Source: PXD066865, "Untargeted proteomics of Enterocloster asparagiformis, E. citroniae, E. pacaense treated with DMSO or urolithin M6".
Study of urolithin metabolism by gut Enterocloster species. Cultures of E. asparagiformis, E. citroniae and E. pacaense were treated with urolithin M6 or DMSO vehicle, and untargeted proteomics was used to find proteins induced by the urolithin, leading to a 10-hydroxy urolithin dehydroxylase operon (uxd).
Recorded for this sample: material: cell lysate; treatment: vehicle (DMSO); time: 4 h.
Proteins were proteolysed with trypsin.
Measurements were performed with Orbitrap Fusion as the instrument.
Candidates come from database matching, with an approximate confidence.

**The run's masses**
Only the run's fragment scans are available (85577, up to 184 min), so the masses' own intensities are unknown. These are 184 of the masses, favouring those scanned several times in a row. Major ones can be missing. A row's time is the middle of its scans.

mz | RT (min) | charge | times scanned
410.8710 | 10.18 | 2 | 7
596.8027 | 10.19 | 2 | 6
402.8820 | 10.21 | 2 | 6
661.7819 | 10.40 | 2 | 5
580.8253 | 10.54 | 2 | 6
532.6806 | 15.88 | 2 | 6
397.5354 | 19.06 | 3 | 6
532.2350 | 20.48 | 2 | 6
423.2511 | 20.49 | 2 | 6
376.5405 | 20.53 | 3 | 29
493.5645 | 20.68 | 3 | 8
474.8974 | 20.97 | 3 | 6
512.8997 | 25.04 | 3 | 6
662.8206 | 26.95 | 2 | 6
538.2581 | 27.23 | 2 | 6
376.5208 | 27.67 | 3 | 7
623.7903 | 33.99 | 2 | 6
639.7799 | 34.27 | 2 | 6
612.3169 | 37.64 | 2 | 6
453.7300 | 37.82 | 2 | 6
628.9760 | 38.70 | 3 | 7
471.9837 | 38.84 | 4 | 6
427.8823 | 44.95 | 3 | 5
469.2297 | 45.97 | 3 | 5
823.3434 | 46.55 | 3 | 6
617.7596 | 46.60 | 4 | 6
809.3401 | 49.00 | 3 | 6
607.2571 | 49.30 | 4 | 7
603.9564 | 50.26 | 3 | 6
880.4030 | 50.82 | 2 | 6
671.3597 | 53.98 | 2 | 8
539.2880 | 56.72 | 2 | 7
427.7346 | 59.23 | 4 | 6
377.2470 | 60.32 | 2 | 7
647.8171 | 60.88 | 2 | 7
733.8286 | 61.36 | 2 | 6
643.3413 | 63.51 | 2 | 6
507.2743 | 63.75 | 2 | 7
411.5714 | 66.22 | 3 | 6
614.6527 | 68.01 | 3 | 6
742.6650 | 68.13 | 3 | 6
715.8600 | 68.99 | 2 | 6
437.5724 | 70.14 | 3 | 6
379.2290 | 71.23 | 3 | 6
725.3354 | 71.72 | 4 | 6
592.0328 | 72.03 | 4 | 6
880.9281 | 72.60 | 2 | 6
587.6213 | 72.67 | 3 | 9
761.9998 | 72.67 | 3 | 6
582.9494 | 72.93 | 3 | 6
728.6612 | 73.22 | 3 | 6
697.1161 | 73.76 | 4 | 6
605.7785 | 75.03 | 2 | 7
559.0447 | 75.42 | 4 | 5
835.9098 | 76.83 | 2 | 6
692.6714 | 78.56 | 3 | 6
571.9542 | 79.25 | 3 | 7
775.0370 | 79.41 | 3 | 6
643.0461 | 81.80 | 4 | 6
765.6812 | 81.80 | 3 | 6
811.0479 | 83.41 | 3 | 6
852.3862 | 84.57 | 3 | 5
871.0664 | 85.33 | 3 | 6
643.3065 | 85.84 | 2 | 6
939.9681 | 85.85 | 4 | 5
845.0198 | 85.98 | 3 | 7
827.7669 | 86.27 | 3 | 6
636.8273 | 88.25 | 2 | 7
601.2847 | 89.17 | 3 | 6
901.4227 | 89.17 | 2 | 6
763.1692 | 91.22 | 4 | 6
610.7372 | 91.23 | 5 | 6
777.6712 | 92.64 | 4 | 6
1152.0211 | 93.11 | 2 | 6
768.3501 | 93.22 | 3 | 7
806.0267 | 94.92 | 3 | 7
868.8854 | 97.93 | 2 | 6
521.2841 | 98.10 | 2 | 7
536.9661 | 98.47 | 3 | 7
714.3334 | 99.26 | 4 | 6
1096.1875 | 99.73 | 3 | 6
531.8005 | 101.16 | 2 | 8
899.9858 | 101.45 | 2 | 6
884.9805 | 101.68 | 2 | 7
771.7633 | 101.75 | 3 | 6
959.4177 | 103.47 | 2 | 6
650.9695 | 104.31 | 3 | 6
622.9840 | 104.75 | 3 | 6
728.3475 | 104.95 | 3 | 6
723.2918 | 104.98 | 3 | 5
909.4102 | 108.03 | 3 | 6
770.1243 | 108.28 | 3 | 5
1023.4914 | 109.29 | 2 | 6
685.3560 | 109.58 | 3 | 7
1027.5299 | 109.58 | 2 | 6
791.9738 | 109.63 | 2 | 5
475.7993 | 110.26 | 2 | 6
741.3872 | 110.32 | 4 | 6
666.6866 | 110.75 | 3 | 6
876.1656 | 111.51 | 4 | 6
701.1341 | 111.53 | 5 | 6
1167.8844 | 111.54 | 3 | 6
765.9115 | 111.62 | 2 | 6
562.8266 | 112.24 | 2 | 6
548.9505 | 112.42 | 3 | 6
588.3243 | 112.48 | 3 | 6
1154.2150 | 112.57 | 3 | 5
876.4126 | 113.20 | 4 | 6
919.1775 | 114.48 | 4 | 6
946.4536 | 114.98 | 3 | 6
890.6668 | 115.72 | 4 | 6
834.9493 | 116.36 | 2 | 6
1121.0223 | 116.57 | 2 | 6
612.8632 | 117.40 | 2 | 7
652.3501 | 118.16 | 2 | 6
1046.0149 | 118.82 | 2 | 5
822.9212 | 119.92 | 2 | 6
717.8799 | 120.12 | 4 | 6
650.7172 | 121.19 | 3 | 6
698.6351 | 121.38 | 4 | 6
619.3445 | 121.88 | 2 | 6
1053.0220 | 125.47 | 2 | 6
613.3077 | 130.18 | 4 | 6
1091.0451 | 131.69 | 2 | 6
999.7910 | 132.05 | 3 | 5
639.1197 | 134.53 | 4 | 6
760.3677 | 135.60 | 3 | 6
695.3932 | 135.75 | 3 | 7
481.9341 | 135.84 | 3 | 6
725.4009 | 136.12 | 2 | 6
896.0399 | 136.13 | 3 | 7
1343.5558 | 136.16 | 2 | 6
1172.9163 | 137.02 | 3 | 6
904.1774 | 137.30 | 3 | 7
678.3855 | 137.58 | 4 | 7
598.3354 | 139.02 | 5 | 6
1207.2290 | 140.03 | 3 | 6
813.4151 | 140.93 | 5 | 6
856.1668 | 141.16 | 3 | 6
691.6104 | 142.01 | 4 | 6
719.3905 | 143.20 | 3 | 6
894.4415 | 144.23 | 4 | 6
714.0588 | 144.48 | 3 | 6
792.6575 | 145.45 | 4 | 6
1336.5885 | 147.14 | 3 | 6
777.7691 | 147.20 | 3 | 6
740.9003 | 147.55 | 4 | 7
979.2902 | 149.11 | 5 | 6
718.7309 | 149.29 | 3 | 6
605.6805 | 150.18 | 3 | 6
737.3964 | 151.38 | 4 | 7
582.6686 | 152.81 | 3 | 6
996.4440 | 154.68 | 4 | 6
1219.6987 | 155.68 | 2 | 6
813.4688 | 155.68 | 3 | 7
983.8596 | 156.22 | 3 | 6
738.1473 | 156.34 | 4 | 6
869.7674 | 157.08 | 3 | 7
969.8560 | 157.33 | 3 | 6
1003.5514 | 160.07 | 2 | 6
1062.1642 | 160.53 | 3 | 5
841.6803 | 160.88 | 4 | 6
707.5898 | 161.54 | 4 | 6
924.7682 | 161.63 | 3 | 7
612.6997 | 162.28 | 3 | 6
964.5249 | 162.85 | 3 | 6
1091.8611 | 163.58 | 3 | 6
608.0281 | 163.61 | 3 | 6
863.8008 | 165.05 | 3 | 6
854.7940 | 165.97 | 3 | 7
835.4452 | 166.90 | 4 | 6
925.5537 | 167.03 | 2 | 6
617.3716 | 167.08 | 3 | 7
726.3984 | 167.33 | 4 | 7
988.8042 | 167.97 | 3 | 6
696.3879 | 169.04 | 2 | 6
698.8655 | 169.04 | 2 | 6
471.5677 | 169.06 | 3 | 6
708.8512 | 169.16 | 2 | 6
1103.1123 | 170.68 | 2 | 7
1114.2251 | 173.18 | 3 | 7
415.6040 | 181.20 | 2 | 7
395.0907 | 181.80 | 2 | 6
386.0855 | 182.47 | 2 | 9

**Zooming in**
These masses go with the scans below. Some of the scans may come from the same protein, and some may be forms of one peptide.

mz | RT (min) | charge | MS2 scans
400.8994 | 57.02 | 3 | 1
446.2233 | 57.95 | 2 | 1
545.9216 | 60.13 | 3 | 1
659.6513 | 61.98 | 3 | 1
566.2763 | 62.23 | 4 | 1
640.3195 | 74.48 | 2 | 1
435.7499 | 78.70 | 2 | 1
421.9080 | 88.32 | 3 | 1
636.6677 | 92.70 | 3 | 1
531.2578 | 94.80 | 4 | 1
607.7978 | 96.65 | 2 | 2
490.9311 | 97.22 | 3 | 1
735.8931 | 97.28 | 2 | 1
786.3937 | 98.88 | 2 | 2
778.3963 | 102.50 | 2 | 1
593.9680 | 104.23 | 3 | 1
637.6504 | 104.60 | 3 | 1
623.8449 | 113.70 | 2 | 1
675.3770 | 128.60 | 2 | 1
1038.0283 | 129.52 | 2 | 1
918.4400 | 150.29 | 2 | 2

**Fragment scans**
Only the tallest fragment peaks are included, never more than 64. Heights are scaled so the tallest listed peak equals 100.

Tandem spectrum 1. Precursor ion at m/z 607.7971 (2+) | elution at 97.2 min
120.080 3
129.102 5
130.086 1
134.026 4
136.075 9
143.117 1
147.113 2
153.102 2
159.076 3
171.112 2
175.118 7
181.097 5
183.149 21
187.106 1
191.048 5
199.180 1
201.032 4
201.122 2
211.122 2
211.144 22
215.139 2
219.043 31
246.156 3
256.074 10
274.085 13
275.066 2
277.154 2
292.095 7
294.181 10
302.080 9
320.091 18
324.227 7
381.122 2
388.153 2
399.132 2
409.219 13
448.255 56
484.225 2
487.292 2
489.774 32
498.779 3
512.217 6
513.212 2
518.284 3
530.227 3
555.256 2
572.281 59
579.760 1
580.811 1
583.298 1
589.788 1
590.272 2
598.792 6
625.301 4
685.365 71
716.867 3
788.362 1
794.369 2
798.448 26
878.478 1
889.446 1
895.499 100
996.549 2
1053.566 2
Identified fragments: 175.12 y1 +R, 246.16 y2 +A, 409.22 y3 +Y, 572.28 y4 +Y, 685.37 y5 +I, 798.45 y6 +L, 895.50 y7 +P, 448.26 y7++, 996.55 y8 +T, 498.78 y8++, 1053.57 y9 +G, 219.04 b2 +C[+58.0055]G, 320.09 b3 +T, 530.23 b5 +PL, 555.26 y4-NH3, 878.48 y7-NH3, 489.77 y8-H2O++, 518.28 y9-H2O++, 201.03 b2-H2O, 302.08 b3-H2O, 399.13 b4-H2O, 512.22 b5-H2O, 625.30 b6-H2O, 788.36 b7-H2O, 134.03 a1, 191.05 a2, 292.10 a3, 598.79 parent-H2O++, 159.08 int GT, 183.15 int PL-CO, 211.14 int PL, 277.15 int IY, 324.23 int PLI, 487.29 int PLIY, 136.08 imm Y
Sequence: C[+58.0055]GTPLIYYAR
Match confidence: 0.90
Not ruled out: none
Source protein: Isoleucine--tRNA ligase (ileS, A0AA41FHS6, Enterocloster citroniae)

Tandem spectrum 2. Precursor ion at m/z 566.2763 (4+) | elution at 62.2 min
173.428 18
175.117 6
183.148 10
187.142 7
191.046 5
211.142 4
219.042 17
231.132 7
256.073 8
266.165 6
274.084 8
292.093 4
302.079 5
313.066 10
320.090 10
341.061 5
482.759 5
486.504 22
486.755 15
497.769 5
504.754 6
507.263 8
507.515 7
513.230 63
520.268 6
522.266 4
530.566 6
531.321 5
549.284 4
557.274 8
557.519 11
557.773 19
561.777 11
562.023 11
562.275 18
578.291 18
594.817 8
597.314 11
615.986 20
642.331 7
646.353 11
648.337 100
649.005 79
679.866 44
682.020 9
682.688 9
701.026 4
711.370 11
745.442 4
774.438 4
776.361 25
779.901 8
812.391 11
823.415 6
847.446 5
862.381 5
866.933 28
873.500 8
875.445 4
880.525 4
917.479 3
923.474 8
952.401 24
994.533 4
Identified fragments: 175.12 y1 +R, 531.32 y4 +VKE, 266.17 y4++, 646.35 y5 +D, 774.44 y6 +K, 994.53 y8 +GY, 497.77 y8++, 597.31 y10++ +AQ, 711.37 y12++ +EV, 779.90 y13++ +H, 520.27 y13+++, 823.42 y14++ +S, 549.28 y14+++, 866.93 y15++ +S, 578.29 y15+++, 923.47 y16++ +L, 615.99 y16+++, 648.34 y17+++ +P, 486.50 y17++++, 682.02 y18+++ +T, 701.03 y19+++ +G, 219.04 b2 +C[+58.0055]G, 320.09 b3 +T, 302.08 b3-H2O, 191.05 a2, 292.09 a3, 561.78 parent-H2O++++, 562.02 parent-NH3++++, 183.15 int PL-CO, 211.14 int PL, 522.27 int PLSSH, 486.76 y17++++ M+1, 562.28 parent-NH3++++ M+1
Sequence: C[+58.0055]GTPLSSHEVAQGYKDVKER
Match confidence: 0.90
Not ruled out: none
Source protein: Isoleucine--tRNA ligase (ileS, A0AA41FHS6, Enterocloster citroniae)

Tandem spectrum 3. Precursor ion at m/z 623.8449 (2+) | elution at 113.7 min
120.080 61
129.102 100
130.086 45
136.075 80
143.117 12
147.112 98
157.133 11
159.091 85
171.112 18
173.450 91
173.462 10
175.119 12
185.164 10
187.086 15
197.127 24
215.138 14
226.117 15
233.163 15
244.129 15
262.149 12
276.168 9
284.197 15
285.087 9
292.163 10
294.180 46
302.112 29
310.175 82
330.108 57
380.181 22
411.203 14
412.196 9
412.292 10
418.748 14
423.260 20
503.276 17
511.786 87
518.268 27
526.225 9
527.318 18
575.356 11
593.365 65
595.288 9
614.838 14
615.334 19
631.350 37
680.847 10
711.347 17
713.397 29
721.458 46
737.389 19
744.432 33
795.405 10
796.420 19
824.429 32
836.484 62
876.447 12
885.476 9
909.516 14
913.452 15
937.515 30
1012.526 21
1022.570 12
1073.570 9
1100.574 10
Identified fragments: 147.11 y1 +K, 310.18 y2 +Y, 423.26 y3 +L, 593.37 y5 +GL, 721.46 y6 +K, 836.48 y7 +D, 418.75 y7++, 1022.57 y8 +W, 511.79 y8++, 411.20 b3 +(pyro)-QIW, 526.23 b4 +D, 711.35 b6 +KG, 824.43 b7 +L, 937.52 b8 +L, 1100.57 b9 +Y, 129.10 y1-H2O, 130.09 y1-NH3, 292.16 y2-H2O, 503.28 y8-NH3++, 197.13 a2, 909.52 a8, 614.84 parent-H2O++, 615.33 parent-NH3++, 143.12 int GL-CO, 171.11 int GL, 244.13 int DK, 284.20 int GLL, 302.11 int WD, 412.29 int KGLL, 136.08 imm Y, 159.09 imm W
Sequence: (pyro)-QIWDKGLLYK
Match confidence: 0.99
Not ruled out: none
Source protein: Isoleucine--tRNA ligase (ileS, A0AA41FHS6, Enterocloster citroniae)

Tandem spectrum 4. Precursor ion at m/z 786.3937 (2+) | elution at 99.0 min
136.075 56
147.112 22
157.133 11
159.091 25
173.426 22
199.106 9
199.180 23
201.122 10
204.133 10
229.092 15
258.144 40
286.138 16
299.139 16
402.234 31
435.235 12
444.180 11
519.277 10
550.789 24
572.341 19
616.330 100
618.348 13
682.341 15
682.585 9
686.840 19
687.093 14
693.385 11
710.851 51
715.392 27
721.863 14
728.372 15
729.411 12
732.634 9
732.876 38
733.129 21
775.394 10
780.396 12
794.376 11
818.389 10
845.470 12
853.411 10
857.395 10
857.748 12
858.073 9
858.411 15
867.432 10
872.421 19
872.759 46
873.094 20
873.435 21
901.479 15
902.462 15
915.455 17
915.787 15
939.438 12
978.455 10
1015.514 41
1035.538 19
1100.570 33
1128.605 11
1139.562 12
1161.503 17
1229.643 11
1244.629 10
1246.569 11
Identified fragments: 147.11 y1 +K, 204.13 y2 +G, 519.28 y5 +DSI, 616.33 y6 +P, 715.39 y7 +V, 901.48 y8 +W, 1015.51 y9 +N, 1128.61 y10 +I, 1229.64 y11 +T, 229.09 b2 +NN, 444.18 b4 +NT, 857.40 b7 +INW, 939.44 b8-NH3, 258.14 int SIG, 159.09 imm W
Sequence: NNNTINWVPDSIGK
Match confidence: 0.99
Not ruled out: none
Source protein: Isoleucine--tRNA ligase (ileS, A0AA41FHS6, Enterocloster citroniae)

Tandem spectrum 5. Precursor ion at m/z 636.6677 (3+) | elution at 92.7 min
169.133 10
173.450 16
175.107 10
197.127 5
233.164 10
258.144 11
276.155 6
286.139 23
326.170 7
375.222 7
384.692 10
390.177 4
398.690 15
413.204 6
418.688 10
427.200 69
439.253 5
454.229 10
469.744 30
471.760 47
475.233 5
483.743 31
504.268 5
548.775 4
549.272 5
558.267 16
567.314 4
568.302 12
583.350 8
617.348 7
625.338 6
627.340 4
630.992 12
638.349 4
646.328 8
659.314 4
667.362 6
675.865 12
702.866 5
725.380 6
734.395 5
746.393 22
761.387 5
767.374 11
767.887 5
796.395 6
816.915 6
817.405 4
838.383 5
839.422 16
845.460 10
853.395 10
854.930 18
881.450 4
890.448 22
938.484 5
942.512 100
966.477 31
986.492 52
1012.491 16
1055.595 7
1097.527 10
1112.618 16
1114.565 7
Identified fragments: 276.16 y2 +EK, 375.22 y3 +V, 504.27 y4 +E, 617.35 y5 +L, 746.39 y6 +E, 845.46 y7 +V, 942.51 y8 +P, 471.76 y8++, 1055.60 y9 +L, 1112.62 y10 +G, 625.34 y11++ +H, 675.87 y12++ +T, 854.93 y15++ +GWD, 890.45 y16++ +A, 558.27 b5, 659.31 b6 +T, 398.69 b7++ +H, 853.40 b8 +G, 427.20 b8++, 966.48 b9 +L, 483.74 b9++, 646.33 b12++ +PVE, 702.87 b13++ +L, 816.92 b15++ +EV, 881.45 b16++ +E, 258.14 y2-H2O, 390.18 b7-NH3++, 418.69 b8-NH3++, 475.23 b9-NH3++, 938.48 a9, 630.99 parent-NH3+++, 169.13 int PV-CO, 197.13 int PV, 326.17 int PVE, 439.25 int LPVE, 667.36 int PVELEV
Sequence: KAGWDTHGLPVELEVEK
Match confidence: 0.99
Not ruled out: none
Source protein: Isoleucine--tRNA ligase (ileS, A0AA41FHS6, Enterocloster citroniae)

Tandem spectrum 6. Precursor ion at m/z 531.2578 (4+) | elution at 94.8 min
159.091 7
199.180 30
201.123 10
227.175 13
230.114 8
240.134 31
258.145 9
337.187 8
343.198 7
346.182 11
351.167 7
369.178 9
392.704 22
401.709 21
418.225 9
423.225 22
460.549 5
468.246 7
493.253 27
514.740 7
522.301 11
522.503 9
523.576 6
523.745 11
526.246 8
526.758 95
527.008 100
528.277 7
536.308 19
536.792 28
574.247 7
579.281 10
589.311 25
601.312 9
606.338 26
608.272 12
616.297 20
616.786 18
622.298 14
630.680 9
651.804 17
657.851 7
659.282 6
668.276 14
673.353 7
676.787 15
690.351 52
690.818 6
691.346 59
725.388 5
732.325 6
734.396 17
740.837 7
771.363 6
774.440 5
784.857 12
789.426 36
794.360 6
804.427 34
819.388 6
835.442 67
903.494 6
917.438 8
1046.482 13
Identified fragments: 423.23 y3 +FEK, 536.31 y4 +I, 337.19 y5++ +H, 401.71 y6++ +E, 917.44 y7 +D, 1046.48 y8 +E, 523.75 y8++, 616.79 y9++ +W, 460.55 y10+++ +F, 579.28 y13+++ +VEK, 622.30 y14+++ +E, 258.15 b2 +EK, 616.30 b14+++, 392.70 y6-H2O++, 514.74 y8-H2O++, 608.27 y9-NH3++, 240.13 b2-H2O, 369.18 b3-H2O, 468.25 b4-H2O, 725.39 b6-H2O, 651.80 b10-H2O++, 784.86 b12-H2O++, 526.76 parent-H2O++++, 527.01 parent-NH3++++, 159.09 imm W
Sequence: EKEVEKFWEDEHIFEK
Match confidence: 0.99
Not ruled out: none
Source protein: Isoleucine--tRNA ligase (ileS, A0AA41FHS6, Enterocloster citroniae)

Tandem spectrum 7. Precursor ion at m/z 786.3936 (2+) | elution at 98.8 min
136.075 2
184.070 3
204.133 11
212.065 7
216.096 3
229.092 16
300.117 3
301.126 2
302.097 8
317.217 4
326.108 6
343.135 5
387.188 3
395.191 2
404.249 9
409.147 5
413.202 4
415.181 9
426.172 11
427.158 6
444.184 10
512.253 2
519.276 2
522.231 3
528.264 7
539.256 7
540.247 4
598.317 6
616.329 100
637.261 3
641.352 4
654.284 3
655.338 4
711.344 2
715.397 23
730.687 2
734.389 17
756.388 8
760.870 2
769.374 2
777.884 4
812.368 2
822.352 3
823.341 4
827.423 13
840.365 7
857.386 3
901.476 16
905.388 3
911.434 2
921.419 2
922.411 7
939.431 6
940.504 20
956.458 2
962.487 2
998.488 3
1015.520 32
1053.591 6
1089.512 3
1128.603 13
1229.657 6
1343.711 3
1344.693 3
The same precursor as scan 4 and at about the same time. Shared peaks include that scan's y2, y5, y6, y7, y8, y9, y10 and y11.
Identified fragments: 204.13 y2 +GK, 317.22 y3 +I, 404.25 y4 +S, 519.28 y5 +D, 616.33 y6 +P, 715.40 y7 +V, 901.48 y8 +W, 1015.52 y9 +N, 1128.60 y10 +I, 1229.66 y11 +T, 229.09 b2 +NN, 343.14 b3 +N, 444.18 b4 +T, 857.39 b7 +INW, 956.46 b8 +V, 598.32 y6-H2O, 998.49 y9-NH3, 212.07 b2-NH3, 326.11 b3-NH3, 426.17 b4-H2O, 427.16 b4-NH3, 539.26 b5-H2O, 654.28 b6-NH3, 840.37 b7-NH3, 939.43 b8-NH3, 777.88 parent-NH3++, 216.10 int NT, 300.12 int PDS, 413.20 int PDSI
Sequence: NNNTINWVPDSIGK
Match confidence: 0.99
Not ruled out: none
Source protein: Isoleucine--tRNA ligase (ileS, A0AA41FHS6, Enterocloster citroniae)

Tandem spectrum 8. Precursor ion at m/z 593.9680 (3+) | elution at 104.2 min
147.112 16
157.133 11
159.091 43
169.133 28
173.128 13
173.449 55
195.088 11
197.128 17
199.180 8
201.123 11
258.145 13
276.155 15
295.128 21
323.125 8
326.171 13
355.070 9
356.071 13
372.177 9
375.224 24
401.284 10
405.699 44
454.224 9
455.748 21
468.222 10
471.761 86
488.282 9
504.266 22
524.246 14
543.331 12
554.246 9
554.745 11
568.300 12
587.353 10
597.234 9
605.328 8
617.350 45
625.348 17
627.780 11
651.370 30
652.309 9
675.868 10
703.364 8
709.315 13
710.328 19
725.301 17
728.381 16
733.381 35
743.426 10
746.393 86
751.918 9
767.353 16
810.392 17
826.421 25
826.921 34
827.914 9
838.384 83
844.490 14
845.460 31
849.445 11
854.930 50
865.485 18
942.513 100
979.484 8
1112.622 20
Relative to scan 5, this peptide measures about 128.10 Da lighter. The peaks in common include that scan's y6, y7, y8, y8++, y10, y11++, y12++ and y15++. Shifted by that mass: that scan's b8 to 725.30 (b7 here), b9 to 838.38 (b8 here).
Identified fragments: 147.11 y1 +K, 276.16 y2 +E, 375.22 y3 +V, 504.27 y4 +E, 617.35 y5 +L, 746.39 y6 +E, 845.46 y7 +V, 942.51 y8 +P, 471.76 y8++, 1112.62 y10 +GL, 625.35 y11++ +H, 675.87 y12++ +T, 733.38 y13++ +D, 826.42 y14++ +W, 854.93 y15++ +G, 725.30 b7, 838.38 b8 +L, 468.22 b9++ +P, 258.15 y2-H2O, 728.38 y6-H2O, 810.39 a8, 169.13 int PV-CO, 195.09 int HG, 197.13 int PV, 326.17 int PVE, 372.18 int ELE, 568.30 int PVELE, 159.09 imm W, 826.92 y14++ M+1
Sequence: AGWDTHGLPVELEVEK
Match confidence: 0.99
Not ruled out: none
Source protein: Isoleucine--tRNA ligase (ileS, A0AA41FHS6, Enterocloster citroniae)

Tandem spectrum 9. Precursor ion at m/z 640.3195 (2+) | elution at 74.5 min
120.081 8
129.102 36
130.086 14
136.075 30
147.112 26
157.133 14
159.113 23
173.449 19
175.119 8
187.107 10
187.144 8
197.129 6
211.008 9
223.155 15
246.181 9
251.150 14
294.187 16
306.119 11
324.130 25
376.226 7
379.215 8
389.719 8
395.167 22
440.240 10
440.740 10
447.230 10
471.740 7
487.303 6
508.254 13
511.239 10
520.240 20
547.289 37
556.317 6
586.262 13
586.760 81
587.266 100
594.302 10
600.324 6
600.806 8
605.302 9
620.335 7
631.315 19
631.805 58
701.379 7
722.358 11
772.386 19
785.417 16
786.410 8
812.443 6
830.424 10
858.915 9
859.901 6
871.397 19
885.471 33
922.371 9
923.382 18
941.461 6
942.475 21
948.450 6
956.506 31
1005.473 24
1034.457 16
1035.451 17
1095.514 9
Identified fragments: 147.11 y1 +K, 246.18 y2 +V, 556.32 y4 +FY, 772.39 y6 +SE, 885.47 y7 +L, 956.51 y8 +A, 547.29 y9++ +H, 324.13 b3 +ADH, 395.17 b4 +A, 508.25 b5 +L, 871.40 b8 +SEF, 1034.46 b9 +Y, 129.10 y1-H2O, 130.09 y1-NH3, 306.12 b3-H2O, 631.32 parent-H2O++, 631.81 parent-NH3++, 120.08 imm F, 136.08 imm Y
Sequence: ADHALSEFYVK
Match confidence: 0.99
Not ruled out: none
Source protein: a variant or close relative of Isoleucine--tRNA ligase (ileS, A0AA41FHS6, Enterocloster citroniae)

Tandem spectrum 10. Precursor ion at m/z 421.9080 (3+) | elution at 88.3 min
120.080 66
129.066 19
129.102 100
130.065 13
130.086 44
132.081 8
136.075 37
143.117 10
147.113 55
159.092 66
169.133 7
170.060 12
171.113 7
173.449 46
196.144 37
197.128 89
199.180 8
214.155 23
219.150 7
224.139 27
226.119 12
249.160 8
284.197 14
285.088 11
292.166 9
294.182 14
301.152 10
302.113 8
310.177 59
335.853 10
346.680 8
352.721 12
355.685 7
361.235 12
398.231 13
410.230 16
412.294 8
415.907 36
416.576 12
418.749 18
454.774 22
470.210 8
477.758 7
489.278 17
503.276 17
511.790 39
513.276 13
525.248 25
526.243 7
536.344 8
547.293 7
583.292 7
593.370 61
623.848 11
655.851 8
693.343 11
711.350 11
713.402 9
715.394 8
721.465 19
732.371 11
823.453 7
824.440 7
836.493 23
Relative to scan 3, this peptide measures about 17.03 Da heavier. Shared peaks include that scan's y1, y2, y5, y6, y7, y7++ and y8++.
Identified fragments: 147.11 y1 +K, 310.18 y2 +Y, 536.34 y4 +LL, 593.37 y5 +G, 721.47 y6 +K, 361.24 y6++, 836.49 y7 +D, 418.75 y7++, 511.79 y8++ +W, 129.10 y1-H2O, 130.09 y1-NH3, 292.17 y2-H2O, 352.72 y6-NH3++, 410.23 y7-NH3++, 503.28 y8-NH3++, 224.14 b2-H2O, 525.25 b4-H2O, 711.35 b6-NH3, 355.69 b6-H2O++, 823.45 b7-H2O, 824.44 b7-NH3, 214.16 a2, 415.91 parent-H2O+++, 143.12 int GL-CO, 171.11 int GL, 284.20 int GLL, 301.15 int DKG, 302.11 int WD, 412.29 int KGLL, 136.08 imm Y, 159.09 imm W
Sequence: QIWDKGLLYK
Match confidence: 0.99
Not ruled out: none
Source protein: Isoleucine--tRNA ligase (ileS, A0AA41FHS6, Enterocloster citroniae)

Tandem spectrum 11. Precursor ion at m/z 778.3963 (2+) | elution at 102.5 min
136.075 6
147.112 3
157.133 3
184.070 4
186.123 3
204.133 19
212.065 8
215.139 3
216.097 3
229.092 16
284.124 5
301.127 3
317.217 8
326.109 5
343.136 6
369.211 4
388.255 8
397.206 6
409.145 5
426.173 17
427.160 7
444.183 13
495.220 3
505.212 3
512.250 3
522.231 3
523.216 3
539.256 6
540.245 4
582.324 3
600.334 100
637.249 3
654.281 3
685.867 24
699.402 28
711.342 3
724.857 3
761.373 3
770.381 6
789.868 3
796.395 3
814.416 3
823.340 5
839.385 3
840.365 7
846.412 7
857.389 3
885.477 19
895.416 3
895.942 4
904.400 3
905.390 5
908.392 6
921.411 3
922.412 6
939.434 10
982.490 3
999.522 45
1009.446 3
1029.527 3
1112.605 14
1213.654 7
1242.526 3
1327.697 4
Identified fragments: 147.11 y1 +K, 204.13 y2 +G, 317.22 y3 +I, 388.26 y4 +A, 600.33 y6 +PD, 699.40 y7 +V, 885.48 y8 +W, 999.52 y9 +N, 1112.61 y10 +I, 1213.65 y11 +T, 1327.70 y12 +N, 229.09 b2 +NN, 343.14 b3 +N, 444.18 b4 +T, 857.39 b7 +INW, 186.12 y2-H2O, 582.32 y6-H2O, 982.49 y9-NH3, 212.07 b2-NH3, 326.11 b3-NH3, 426.17 b4-H2O, 427.16 b4-NH3, 539.26 b5-H2O, 540.25 b5-NH3, 654.28 b6-NH3, 839.39 b7-H2O, 840.37 b7-NH3, 939.43 b8-NH3, 215.14 int TI, 216.10 int NT, 284.12 int PDA, 301.13 int NW, 397.21 int PDAI
Sequence: NNNTINWVPDAIGK
Match confidence: 0.99
Not ruled out: none
Source protein: a variant or close relative of Isoleucine--tRNA ligase (ileS, A0AA41FHS6, Enterocloster citroniae)

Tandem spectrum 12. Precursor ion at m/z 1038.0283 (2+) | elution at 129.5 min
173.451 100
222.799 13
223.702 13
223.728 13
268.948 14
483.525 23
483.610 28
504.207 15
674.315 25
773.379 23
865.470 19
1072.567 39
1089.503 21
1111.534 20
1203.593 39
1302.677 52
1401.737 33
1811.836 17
Identified fragments: 1072.57 y10, 1203.59 y11 +M, 1302.68 y12 +V, 1401.74 y13 +V, 674.32 b6, 773.38 b7 +V, 504.21 int PYEN
Sequence: APYENVVVMGLVLDENGQK
Match confidence: 0.60
Not ruled out: none
Source protein: Isoleucine--tRNA ligase (ileS, A0AA41FHS6, Enterocloster citroniae), if the peptide is right

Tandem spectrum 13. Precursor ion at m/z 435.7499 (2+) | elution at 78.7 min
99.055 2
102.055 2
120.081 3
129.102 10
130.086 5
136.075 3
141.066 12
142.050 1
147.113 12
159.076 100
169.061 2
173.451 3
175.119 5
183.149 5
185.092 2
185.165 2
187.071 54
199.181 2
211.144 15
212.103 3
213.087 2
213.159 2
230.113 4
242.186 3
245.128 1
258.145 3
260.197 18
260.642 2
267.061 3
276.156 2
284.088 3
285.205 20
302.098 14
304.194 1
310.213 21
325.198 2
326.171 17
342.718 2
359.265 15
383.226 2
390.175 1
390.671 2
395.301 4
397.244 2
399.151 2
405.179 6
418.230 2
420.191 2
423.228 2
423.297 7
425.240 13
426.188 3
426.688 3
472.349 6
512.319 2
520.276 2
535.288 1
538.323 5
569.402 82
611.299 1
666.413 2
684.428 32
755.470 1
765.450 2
Identified fragments: 147.11 y1 +K, 260.20 y2 +L, 359.27 y3 +V, 472.35 y4 +L, 569.40 y5 +P, 285.21 y5++, 684.43 y6 +D, 342.72 y6++, 755.47 y7 +A, 187.07 b2 +DA, 302.10 b3 +D, 399.15 b4 +P, 611.30 b6 +LV, 129.10 y1-H2O, 130.09 y1-NH3, 242.19 y2-H2O, 666.41 y6-H2O, 169.06 b2-H2O, 284.09 b3-H2O, 159.08 a2, 183.15 int PL-CO, 185.09 int DP-CO, 185.17 int LV-CO, 211.14 int PL, 213.09 int DP, 213.16 int LV, 310.21 int PLV, 326.17 int DPL, 423.30 int PLVL, 425.24 int DPLV
Sequence: DADPLVLK
Match confidence: 0.99
Not ruled out: none
Source protein: Isoleucine--tRNA ligase (ileS, A0AA41FHS6, Enterocloster citroniae)

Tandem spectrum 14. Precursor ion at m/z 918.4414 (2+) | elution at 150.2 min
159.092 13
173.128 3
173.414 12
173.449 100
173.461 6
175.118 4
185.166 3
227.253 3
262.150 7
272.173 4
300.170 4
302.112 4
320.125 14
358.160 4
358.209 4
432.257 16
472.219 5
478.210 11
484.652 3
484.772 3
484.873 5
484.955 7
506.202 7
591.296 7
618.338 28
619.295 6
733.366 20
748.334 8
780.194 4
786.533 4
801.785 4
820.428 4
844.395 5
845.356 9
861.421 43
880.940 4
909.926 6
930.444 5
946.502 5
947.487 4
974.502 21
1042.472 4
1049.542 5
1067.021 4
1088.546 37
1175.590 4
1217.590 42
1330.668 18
Identified fragments: 175.12 y1 +R, 262.15 y2 +S, 432.26 y4 +GI, 618.34 y5 +W, 733.37 y6 +D, 861.42 y7 +Q, 974.50 y8 +I, 1088.55 y9 +N, 1217.59 y10 +E, 1330.67 y11 +L, 320.13 b3 +FGD, 506.20 b4 +W, 619.30 b5 +L, 748.33 b6 +E, 358.21 y3-NH3, 844.40 y7-NH3, 302.11 b3-H2O, 845.36 b7-NH3, 478.21 a4, 591.30 a5, 909.93 parent-NH3++, 272.17 int WL-CO, 300.17 int WL, 472.22 int GDWL, 159.09 imm W
Sequence: FGDWLENIQDWGISR
Match confidence: 0.50
Not ruled out: FGDWLENIQDWGLSR [0.50]
Source protein: Isoleucine--tRNA ligase (ileS, A0AA41FHS6, Enterocloster citroniae)

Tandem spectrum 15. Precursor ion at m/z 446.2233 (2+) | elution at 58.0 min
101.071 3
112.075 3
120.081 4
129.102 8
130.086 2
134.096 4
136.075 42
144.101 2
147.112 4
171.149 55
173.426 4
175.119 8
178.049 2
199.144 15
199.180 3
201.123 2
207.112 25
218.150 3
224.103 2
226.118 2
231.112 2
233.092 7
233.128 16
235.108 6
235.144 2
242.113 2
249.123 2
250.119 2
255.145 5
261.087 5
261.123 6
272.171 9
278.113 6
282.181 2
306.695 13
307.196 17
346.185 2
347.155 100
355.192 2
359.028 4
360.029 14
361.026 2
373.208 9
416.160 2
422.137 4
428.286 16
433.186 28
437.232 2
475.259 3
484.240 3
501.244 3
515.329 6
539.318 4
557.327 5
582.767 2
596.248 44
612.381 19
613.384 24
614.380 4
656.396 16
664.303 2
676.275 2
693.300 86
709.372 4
Identified fragments: 175.12 y1 +R, 272.17 y2 +P, 433.19 y3 +C[+58.0055], 596.25 y4 +Y, 693.30 y5 +P, 347.16 y5++, 199.14 b2 +VV, 255.15 y2-NH3, 416.16 y3-NH3, 676.28 y5-NH3, 171.15 a2, 233.13 int PY-CO, 261.12 int PY, 422.14 int PYC[+58.0055], 136.08 imm Y
Sequence: VVPYC[+58.0055]PR
Match confidence: 0.90
Not ruled out: none
Source protein: Isoleucine--tRNA ligase (ileS, A0AA41FHS6, Enterocloster citroniae)

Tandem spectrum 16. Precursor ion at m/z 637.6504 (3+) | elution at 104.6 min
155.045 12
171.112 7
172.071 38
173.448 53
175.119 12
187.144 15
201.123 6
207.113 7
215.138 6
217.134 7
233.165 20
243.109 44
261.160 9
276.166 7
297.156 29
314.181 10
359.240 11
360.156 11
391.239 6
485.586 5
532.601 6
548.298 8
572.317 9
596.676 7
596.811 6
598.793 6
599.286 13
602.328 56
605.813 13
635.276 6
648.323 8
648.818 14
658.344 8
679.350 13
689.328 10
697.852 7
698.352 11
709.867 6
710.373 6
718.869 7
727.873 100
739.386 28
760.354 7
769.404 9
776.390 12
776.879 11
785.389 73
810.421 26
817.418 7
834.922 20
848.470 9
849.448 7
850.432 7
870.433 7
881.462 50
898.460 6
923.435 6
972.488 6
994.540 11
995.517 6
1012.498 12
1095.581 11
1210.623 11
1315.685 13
Identified fragments: 175.12 y1 +R, 359.24 y3 +AI, 602.33 y6 +GAD, 739.39 y7 +H, 810.42 y8 +A, 881.46 y9 +A, 994.54 y10 +L, 1095.58 y11 +T, 548.30 y11++, 1210.62 y12 +D, 605.81 y12++, 679.35 y13++ +F, 727.87 y14++ +P, 785.39 y15++ +D, 834.92 y16++ +V, 870.43 y17++ +A, 172.07 b2 +GN, 243.11 b3 +A, 596.81 y12-H2O++, 718.87 y14-H2O++, 776.39 y15-H2O++, 776.88 y15-NH3++, 155.05 b2-NH3, 171.11 int AV, 187.14 int TL-CO, 215.14 int TL, 360.16 int DPF
Sequence: GNAVDPFDTLAAHGADAIR
Match confidence: 0.99
Not ruled out: none
Source protein: Isoleucine--tRNA ligase (ileS, A0AA41FHS6, Enterocloster citroniae)

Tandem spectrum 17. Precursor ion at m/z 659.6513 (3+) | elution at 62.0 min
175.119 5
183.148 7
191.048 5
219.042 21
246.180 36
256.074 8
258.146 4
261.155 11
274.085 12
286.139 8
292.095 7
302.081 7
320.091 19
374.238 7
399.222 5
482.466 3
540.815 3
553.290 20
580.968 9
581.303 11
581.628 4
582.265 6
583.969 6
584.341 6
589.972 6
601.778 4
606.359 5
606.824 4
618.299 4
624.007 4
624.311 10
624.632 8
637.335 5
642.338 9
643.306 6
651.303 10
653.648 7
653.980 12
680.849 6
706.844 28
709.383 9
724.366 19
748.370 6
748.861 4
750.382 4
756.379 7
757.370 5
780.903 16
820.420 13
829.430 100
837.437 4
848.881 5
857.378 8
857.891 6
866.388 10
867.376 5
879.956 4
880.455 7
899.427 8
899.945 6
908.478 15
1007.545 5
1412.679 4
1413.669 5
Compared with scan 2, the neutral mass is about 285.14 Da lighter. Recurring here: that scan's b2 and b3. Moved by the same mass, divided by the ion's charge: scan 2's y4 to 246.18 (y2 here), y8 to 709.38 (y6 here), y13++ to 637.34 (y11++ here), y14++ to 680.85 (y12++ here), y15++ to 724.37 (y13++ here).
Identified fragments: 246.18 y2 +VK, 709.38 y6, 837.44 y7 +Q, 908.48 y8 +A, 1007.55 y9 +V, 637.34 y11++ +HE, 680.85 y12++ +S, 724.37 y13++ +S, 780.90 y14++ +L, 829.43 y15++ +P, 553.29 y15+++, 879.96 y16++ +T, 219.04 b2 +C[+58.0055]G, 320.09 b3 +T, 866.39 b16++, 820.42 y7-NH3, 899.95 y17-NH3++, 302.08 b3-H2O, 857.38 b16-H2O++, 191.05 a2, 292.10 a3, 653.65 parent-H2O+++, 653.98 parent-NH3+++, 399.22 int TPLS, 880.46 y16++ M+1
Sequence: C[+58.0055]GTPLSSHEVAQGYKDVK
Match confidence: 0.90
Not ruled out: none
Source protein: Isoleucine--tRNA ligase (ileS, A0AA41FHS6, Enterocloster citroniae)

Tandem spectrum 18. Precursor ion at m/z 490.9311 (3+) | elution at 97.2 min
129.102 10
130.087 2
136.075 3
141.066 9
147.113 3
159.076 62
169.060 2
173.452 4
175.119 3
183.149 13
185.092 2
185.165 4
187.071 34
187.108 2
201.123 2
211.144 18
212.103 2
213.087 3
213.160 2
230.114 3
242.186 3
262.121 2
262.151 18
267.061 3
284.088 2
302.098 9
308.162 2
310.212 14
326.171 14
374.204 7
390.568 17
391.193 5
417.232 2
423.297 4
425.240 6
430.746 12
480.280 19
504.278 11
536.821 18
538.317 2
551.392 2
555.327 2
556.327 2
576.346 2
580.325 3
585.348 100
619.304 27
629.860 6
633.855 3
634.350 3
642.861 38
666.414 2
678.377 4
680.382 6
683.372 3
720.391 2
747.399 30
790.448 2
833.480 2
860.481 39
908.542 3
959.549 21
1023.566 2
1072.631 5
Relative to scan 13, this peptide measures about 600.29 Da heavier. Recurring here: that scan's b2 and b3. Moved by the same mass, divided by the ion's charge: that scan's y1 to 747.40 (y6 here), y2 to 860.48 (y7 here), y3 to 959.55 (y8 here), y4 to 1072.63 (y9 here), y5++ to 585.35 (y10++ here).
Identified fragments: 175.12 y1 +R, 262.15 y2 +S, 391.19 y3 +E, 504.28 y4 +L, 619.30 y5 +D, 747.40 y6 +K, 374.20 y6++, 860.48 y7 +L, 430.75 y7++, 959.55 y8 +V, 480.28 y8++, 1072.63 y9 +L, 536.82 y9++, 585.35 y10++ +P, 390.57 y10+++, 642.86 y11++ +D, 678.38 y12++ +A, 187.07 b2 +DA, 302.10 b3 +D, 576.35 y10-H2O++, 633.86 y11-H2O++, 634.35 y11-NH3++, 169.06 b2-H2O, 284.09 b3-H2O, 159.08 a2, 183.15 int PL-CO, 185.09 int DP-CO, 185.17 int LV-CO, 211.14 int PL, 213.09 int DP, 213.16 int LV, 242.19 int LK, 310.21 int PLV, 326.17 int DPL, 423.30 int PLVL, 425.24 int DPLV, 551.39 int PLVLK, 666.41 int PLVLKD
Sequence: DADPLVLKDLESR
Match confidence: 0.99
Not ruled out: none
Source protein: Isoleucine--tRNA ligase (ileS, A0AA41FHS6, Enterocloster citroniae)

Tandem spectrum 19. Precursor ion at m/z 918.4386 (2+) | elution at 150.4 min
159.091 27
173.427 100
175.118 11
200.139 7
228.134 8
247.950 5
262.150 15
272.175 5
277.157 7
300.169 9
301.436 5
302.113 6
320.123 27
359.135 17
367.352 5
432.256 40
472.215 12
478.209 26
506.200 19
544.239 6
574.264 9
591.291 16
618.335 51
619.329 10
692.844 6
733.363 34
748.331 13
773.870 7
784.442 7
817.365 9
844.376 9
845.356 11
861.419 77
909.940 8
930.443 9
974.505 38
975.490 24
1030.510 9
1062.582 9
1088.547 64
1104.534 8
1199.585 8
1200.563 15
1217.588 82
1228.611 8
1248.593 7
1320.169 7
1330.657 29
Identified fragments: 175.12 y1 +R, 262.15 y2 +S, 432.26 y4 +GI, 618.34 y5 +W, 733.36 y6 +D, 861.42 y7 +Q, 974.51 y8 +I, 1088.55 y9 +N, 1217.59 y10 +E, 320.12 b3 +FGD, 506.20 b4 +W, 748.33 b6 +LE, 1199.59 y10-H2O, 1200.56 y10-NH3, 302.11 b3-H2O, 478.21 a4, 200.14 int NI-CO, 228.13 int NI, 272.18 int WL-CO, 300.17 int WL, 359.14 int GDW, 472.22 int GDWL, 544.24 int DWLE, 159.09 imm W
Sequence: FGDWLENIQDWGISR
Match confidence: 0.50
Not ruled out: FGDWLENIQDWGLSR [0.50]
Source protein: Isoleucine--tRNA ligase (ileS, A0AA41FHS6, Enterocloster citroniae)

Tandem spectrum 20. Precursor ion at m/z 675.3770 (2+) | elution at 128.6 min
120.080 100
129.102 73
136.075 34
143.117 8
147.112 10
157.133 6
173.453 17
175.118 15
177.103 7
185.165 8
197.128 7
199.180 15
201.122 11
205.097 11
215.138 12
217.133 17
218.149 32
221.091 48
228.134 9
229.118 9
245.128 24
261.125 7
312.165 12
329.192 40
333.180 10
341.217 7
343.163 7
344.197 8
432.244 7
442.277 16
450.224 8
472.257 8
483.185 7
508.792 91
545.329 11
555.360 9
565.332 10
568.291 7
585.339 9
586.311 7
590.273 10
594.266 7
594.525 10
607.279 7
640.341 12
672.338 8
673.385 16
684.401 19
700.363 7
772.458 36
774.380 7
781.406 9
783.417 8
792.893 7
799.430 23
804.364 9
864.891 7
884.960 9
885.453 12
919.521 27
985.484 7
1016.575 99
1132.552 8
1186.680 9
Identified fragments: 147.11 y1 +K, 218.15 y2 +A, 333.18 y3 +D, 432.24 y4 +V, 545.33 y5 +L, 673.39 y6 +Q, 772.46 y7 +V, 919.52 y8 +F, 1016.58 y9 +P, 508.79 y9++, 565.33 y10++ +L, 1186.68 y11 +G, 221.09 b2 +YG, 129.10 y1-H2O, 201.12 y2-NH3, 217.13 int PF-CO, 228.13 int VQ, 245.13 int PF, 341.22 int VQL, 344.20 int PFV, 472.26 int PFVQ, 585.34 int PFVQL, 120.08 imm F, 136.08 imm Y
Sequence: YGLPFVQLVDAK
Match confidence: 0.99
Not ruled out: none
Source protein: Isoleucine--tRNA ligase (ileS, A0AA41FHS6, Enterocloster citroniae)

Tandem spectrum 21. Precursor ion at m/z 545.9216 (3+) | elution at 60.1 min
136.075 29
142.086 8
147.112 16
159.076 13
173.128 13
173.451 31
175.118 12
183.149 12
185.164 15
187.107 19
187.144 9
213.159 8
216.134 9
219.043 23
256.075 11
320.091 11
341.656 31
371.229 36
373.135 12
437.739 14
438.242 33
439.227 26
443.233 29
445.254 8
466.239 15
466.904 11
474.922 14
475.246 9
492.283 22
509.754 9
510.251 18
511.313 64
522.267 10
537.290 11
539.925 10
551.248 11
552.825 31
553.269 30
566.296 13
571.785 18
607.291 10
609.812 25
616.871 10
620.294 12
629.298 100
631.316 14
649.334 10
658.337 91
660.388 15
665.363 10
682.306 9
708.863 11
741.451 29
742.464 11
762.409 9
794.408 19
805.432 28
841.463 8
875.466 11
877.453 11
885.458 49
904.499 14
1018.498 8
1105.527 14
Identified fragments: 147.11 y1 +K, 566.30 y5, 665.36 y6 +V, 794.41 y7 +E, 466.24 y8++ +H, 1018.50 y9 +S, 509.75 y9++, 1105.53 y10 +S, 553.27 y10++, 609.81 y11++ +L, 658.34 y12++ +P, 439.23 y12+++, 708.86 y13++ +T, 219.04 b2 +C[+58.0055]G, 320.09 b3 +T, 649.33 y12-H2O++, 522.27 int PLSSH, 136.08 imm Y
Sequence: C[+58.0055]GTPLSSHEVAQGYK as its M+1 isotope
Match confidence: 0.90
Not ruled out: none
Source protein: Isoleucine--tRNA ligase (ileS, A0AA41FHS6, Enterocloster citroniae)

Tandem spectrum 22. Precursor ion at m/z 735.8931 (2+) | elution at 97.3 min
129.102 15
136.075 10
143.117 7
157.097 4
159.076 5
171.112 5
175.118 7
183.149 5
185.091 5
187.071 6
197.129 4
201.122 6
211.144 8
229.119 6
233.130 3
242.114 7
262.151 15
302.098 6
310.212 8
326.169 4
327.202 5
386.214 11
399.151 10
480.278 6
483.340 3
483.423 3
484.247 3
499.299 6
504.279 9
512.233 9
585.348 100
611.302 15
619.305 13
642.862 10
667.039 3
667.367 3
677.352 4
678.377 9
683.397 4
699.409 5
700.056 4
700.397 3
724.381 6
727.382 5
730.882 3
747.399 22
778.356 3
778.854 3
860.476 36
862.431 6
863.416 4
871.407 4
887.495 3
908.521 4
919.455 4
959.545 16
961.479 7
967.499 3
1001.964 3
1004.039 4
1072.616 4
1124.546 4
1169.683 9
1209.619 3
The same neutral mass as scan 18, at another charge and at about the same time. The peaks in common include that scan's y6, y7, y8, y8++, y9, y10++, y11++ and y12++.
Identified fragments: 175.12 y1 +R, 262.15 y2 +S, 504.28 y4 +LE, 619.31 y5 +D, 747.40 y6 +K, 860.48 y7 +L, 959.55 y8 +V, 480.28 y8++, 1072.62 y9 +L, 1169.68 y10 +P, 585.35 y10++, 642.86 y11++ +D, 678.38 y12++ +A, 187.07 b2 +DA, 302.10 b3 +D, 399.15 b4 +P, 512.23 b5 +L, 611.30 b6 +V, 724.38 b7 +L, 967.50 b9 +KD, 1209.62 b11 +LE, 159.08 a2, 727.38 parent-NH3++, 183.15 int PL-CO, 201.12 int DL-CO, 211.14 int PL, 229.12 int DL, 310.21 int PLV, 326.17 int DPL
Sequence: DADPLVLKDLESR
Match confidence: 0.99
Not ruled out: none
Source protein: Isoleucine--tRNA ligase (ileS, A0AA41FHS6, Enterocloster citroniae)

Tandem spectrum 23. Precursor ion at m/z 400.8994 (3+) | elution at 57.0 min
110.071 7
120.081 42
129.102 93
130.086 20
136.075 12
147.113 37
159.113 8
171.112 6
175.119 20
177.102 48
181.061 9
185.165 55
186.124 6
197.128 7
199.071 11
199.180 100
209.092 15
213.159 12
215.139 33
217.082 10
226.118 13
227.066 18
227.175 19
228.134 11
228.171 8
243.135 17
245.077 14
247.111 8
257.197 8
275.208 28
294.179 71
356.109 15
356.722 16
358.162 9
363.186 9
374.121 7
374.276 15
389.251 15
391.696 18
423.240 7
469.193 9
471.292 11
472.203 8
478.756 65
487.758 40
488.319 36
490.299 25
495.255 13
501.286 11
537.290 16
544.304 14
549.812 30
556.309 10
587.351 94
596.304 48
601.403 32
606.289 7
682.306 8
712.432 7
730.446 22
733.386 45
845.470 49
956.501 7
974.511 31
Identified fragments: 147.11 y1 +K, 275.21 y2 +K, 374.28 y3 +V, 488.32 y4 +N, 601.40 y5 +L, 730.45 y6 +E, 845.47 y7 +D, 423.24 y7++, 974.51 y8 +E, 487.76 y8++, 544.30 y9++ +I, 227.18 b2 +II, 129.10 y1-H2O, 130.09 y1-NH3, 257.20 y2-H2O, 471.29 y4-NH3, 712.43 y6-H2O, 356.72 y6-H2O++, 956.50 y8-H2O, 478.76 y8-H2O++, 199.18 a2, 356.11 int EDE-H2O, 358.16 int IED, 374.12 int EDE, 472.20 int DELN
Sequence: IIEDELNVKK
Match confidence: 0.99
Not ruled out: none
Source protein: a variant or close relative of Isoleucine--tRNA ligase (ileS, A0AA41FHS6, Enterocloster citroniae)

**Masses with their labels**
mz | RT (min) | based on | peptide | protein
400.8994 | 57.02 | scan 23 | IIEDELNVKK | a variant or close relative of ileS
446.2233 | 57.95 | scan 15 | VVPYC[+58.0055]PR | ileS
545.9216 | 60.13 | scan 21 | C[+58.0055]GTPLSSHEVAQGYK as its M+1 isotope | ileS
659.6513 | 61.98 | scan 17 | C[+58.0055]GTPLSSHEVAQGYKDVK | ileS
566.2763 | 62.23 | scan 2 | C[+58.0055]GTPLSSHEVAQGYKDVKER | ileS
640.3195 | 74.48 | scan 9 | ADHALSEFYVK | a variant or close relative of ileS
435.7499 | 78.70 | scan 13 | DADPLVLK | ileS
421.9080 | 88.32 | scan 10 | QIWDKGLLYK | ileS
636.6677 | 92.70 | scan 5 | KAGWDTHGLPVELEVEK | ileS
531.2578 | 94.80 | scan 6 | EKEVEKFWEDEHIFEK | ileS
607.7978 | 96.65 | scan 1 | C[+58.0055]GTPLIYYAR | ileS
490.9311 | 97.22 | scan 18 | DADPLVLKDLESR | ileS
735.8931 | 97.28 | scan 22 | DADPLVLKDLESR | ileS
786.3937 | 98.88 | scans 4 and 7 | NNNTINWVPDSIGK | ileS
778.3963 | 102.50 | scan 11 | NNNTINWVPDAIGK | a variant or close relative of ileS
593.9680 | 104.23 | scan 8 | AGWDTHGLPVELEVEK | ileS
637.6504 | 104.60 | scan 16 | GNAVDPFDTLAAHGADAIR | ileS
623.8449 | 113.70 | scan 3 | (pyro)-QIWDKGLLYK | ileS
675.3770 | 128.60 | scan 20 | YGLPFVQLVDAK | ileS
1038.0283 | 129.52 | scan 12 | APYENVVVMGLVLDENGQK (uncertain) | ileS, if the peptide is right
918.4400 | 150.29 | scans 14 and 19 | FGDWLENIQDWGISR (I or L uncertain) | ileS

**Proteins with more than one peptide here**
- Scans 1, 2, 3, 4, 5, 6, 7, 8, 9, 10, 11, 13, 14, 15, 16, 17, 18, 19, 20, 21, 22 and 23: 18 peptides of Isoleucine--tRNA ligase (ileS, A0AA41FHS6, Enterocloster citroniae) or of its close relatives. Scan 12 may belong here too.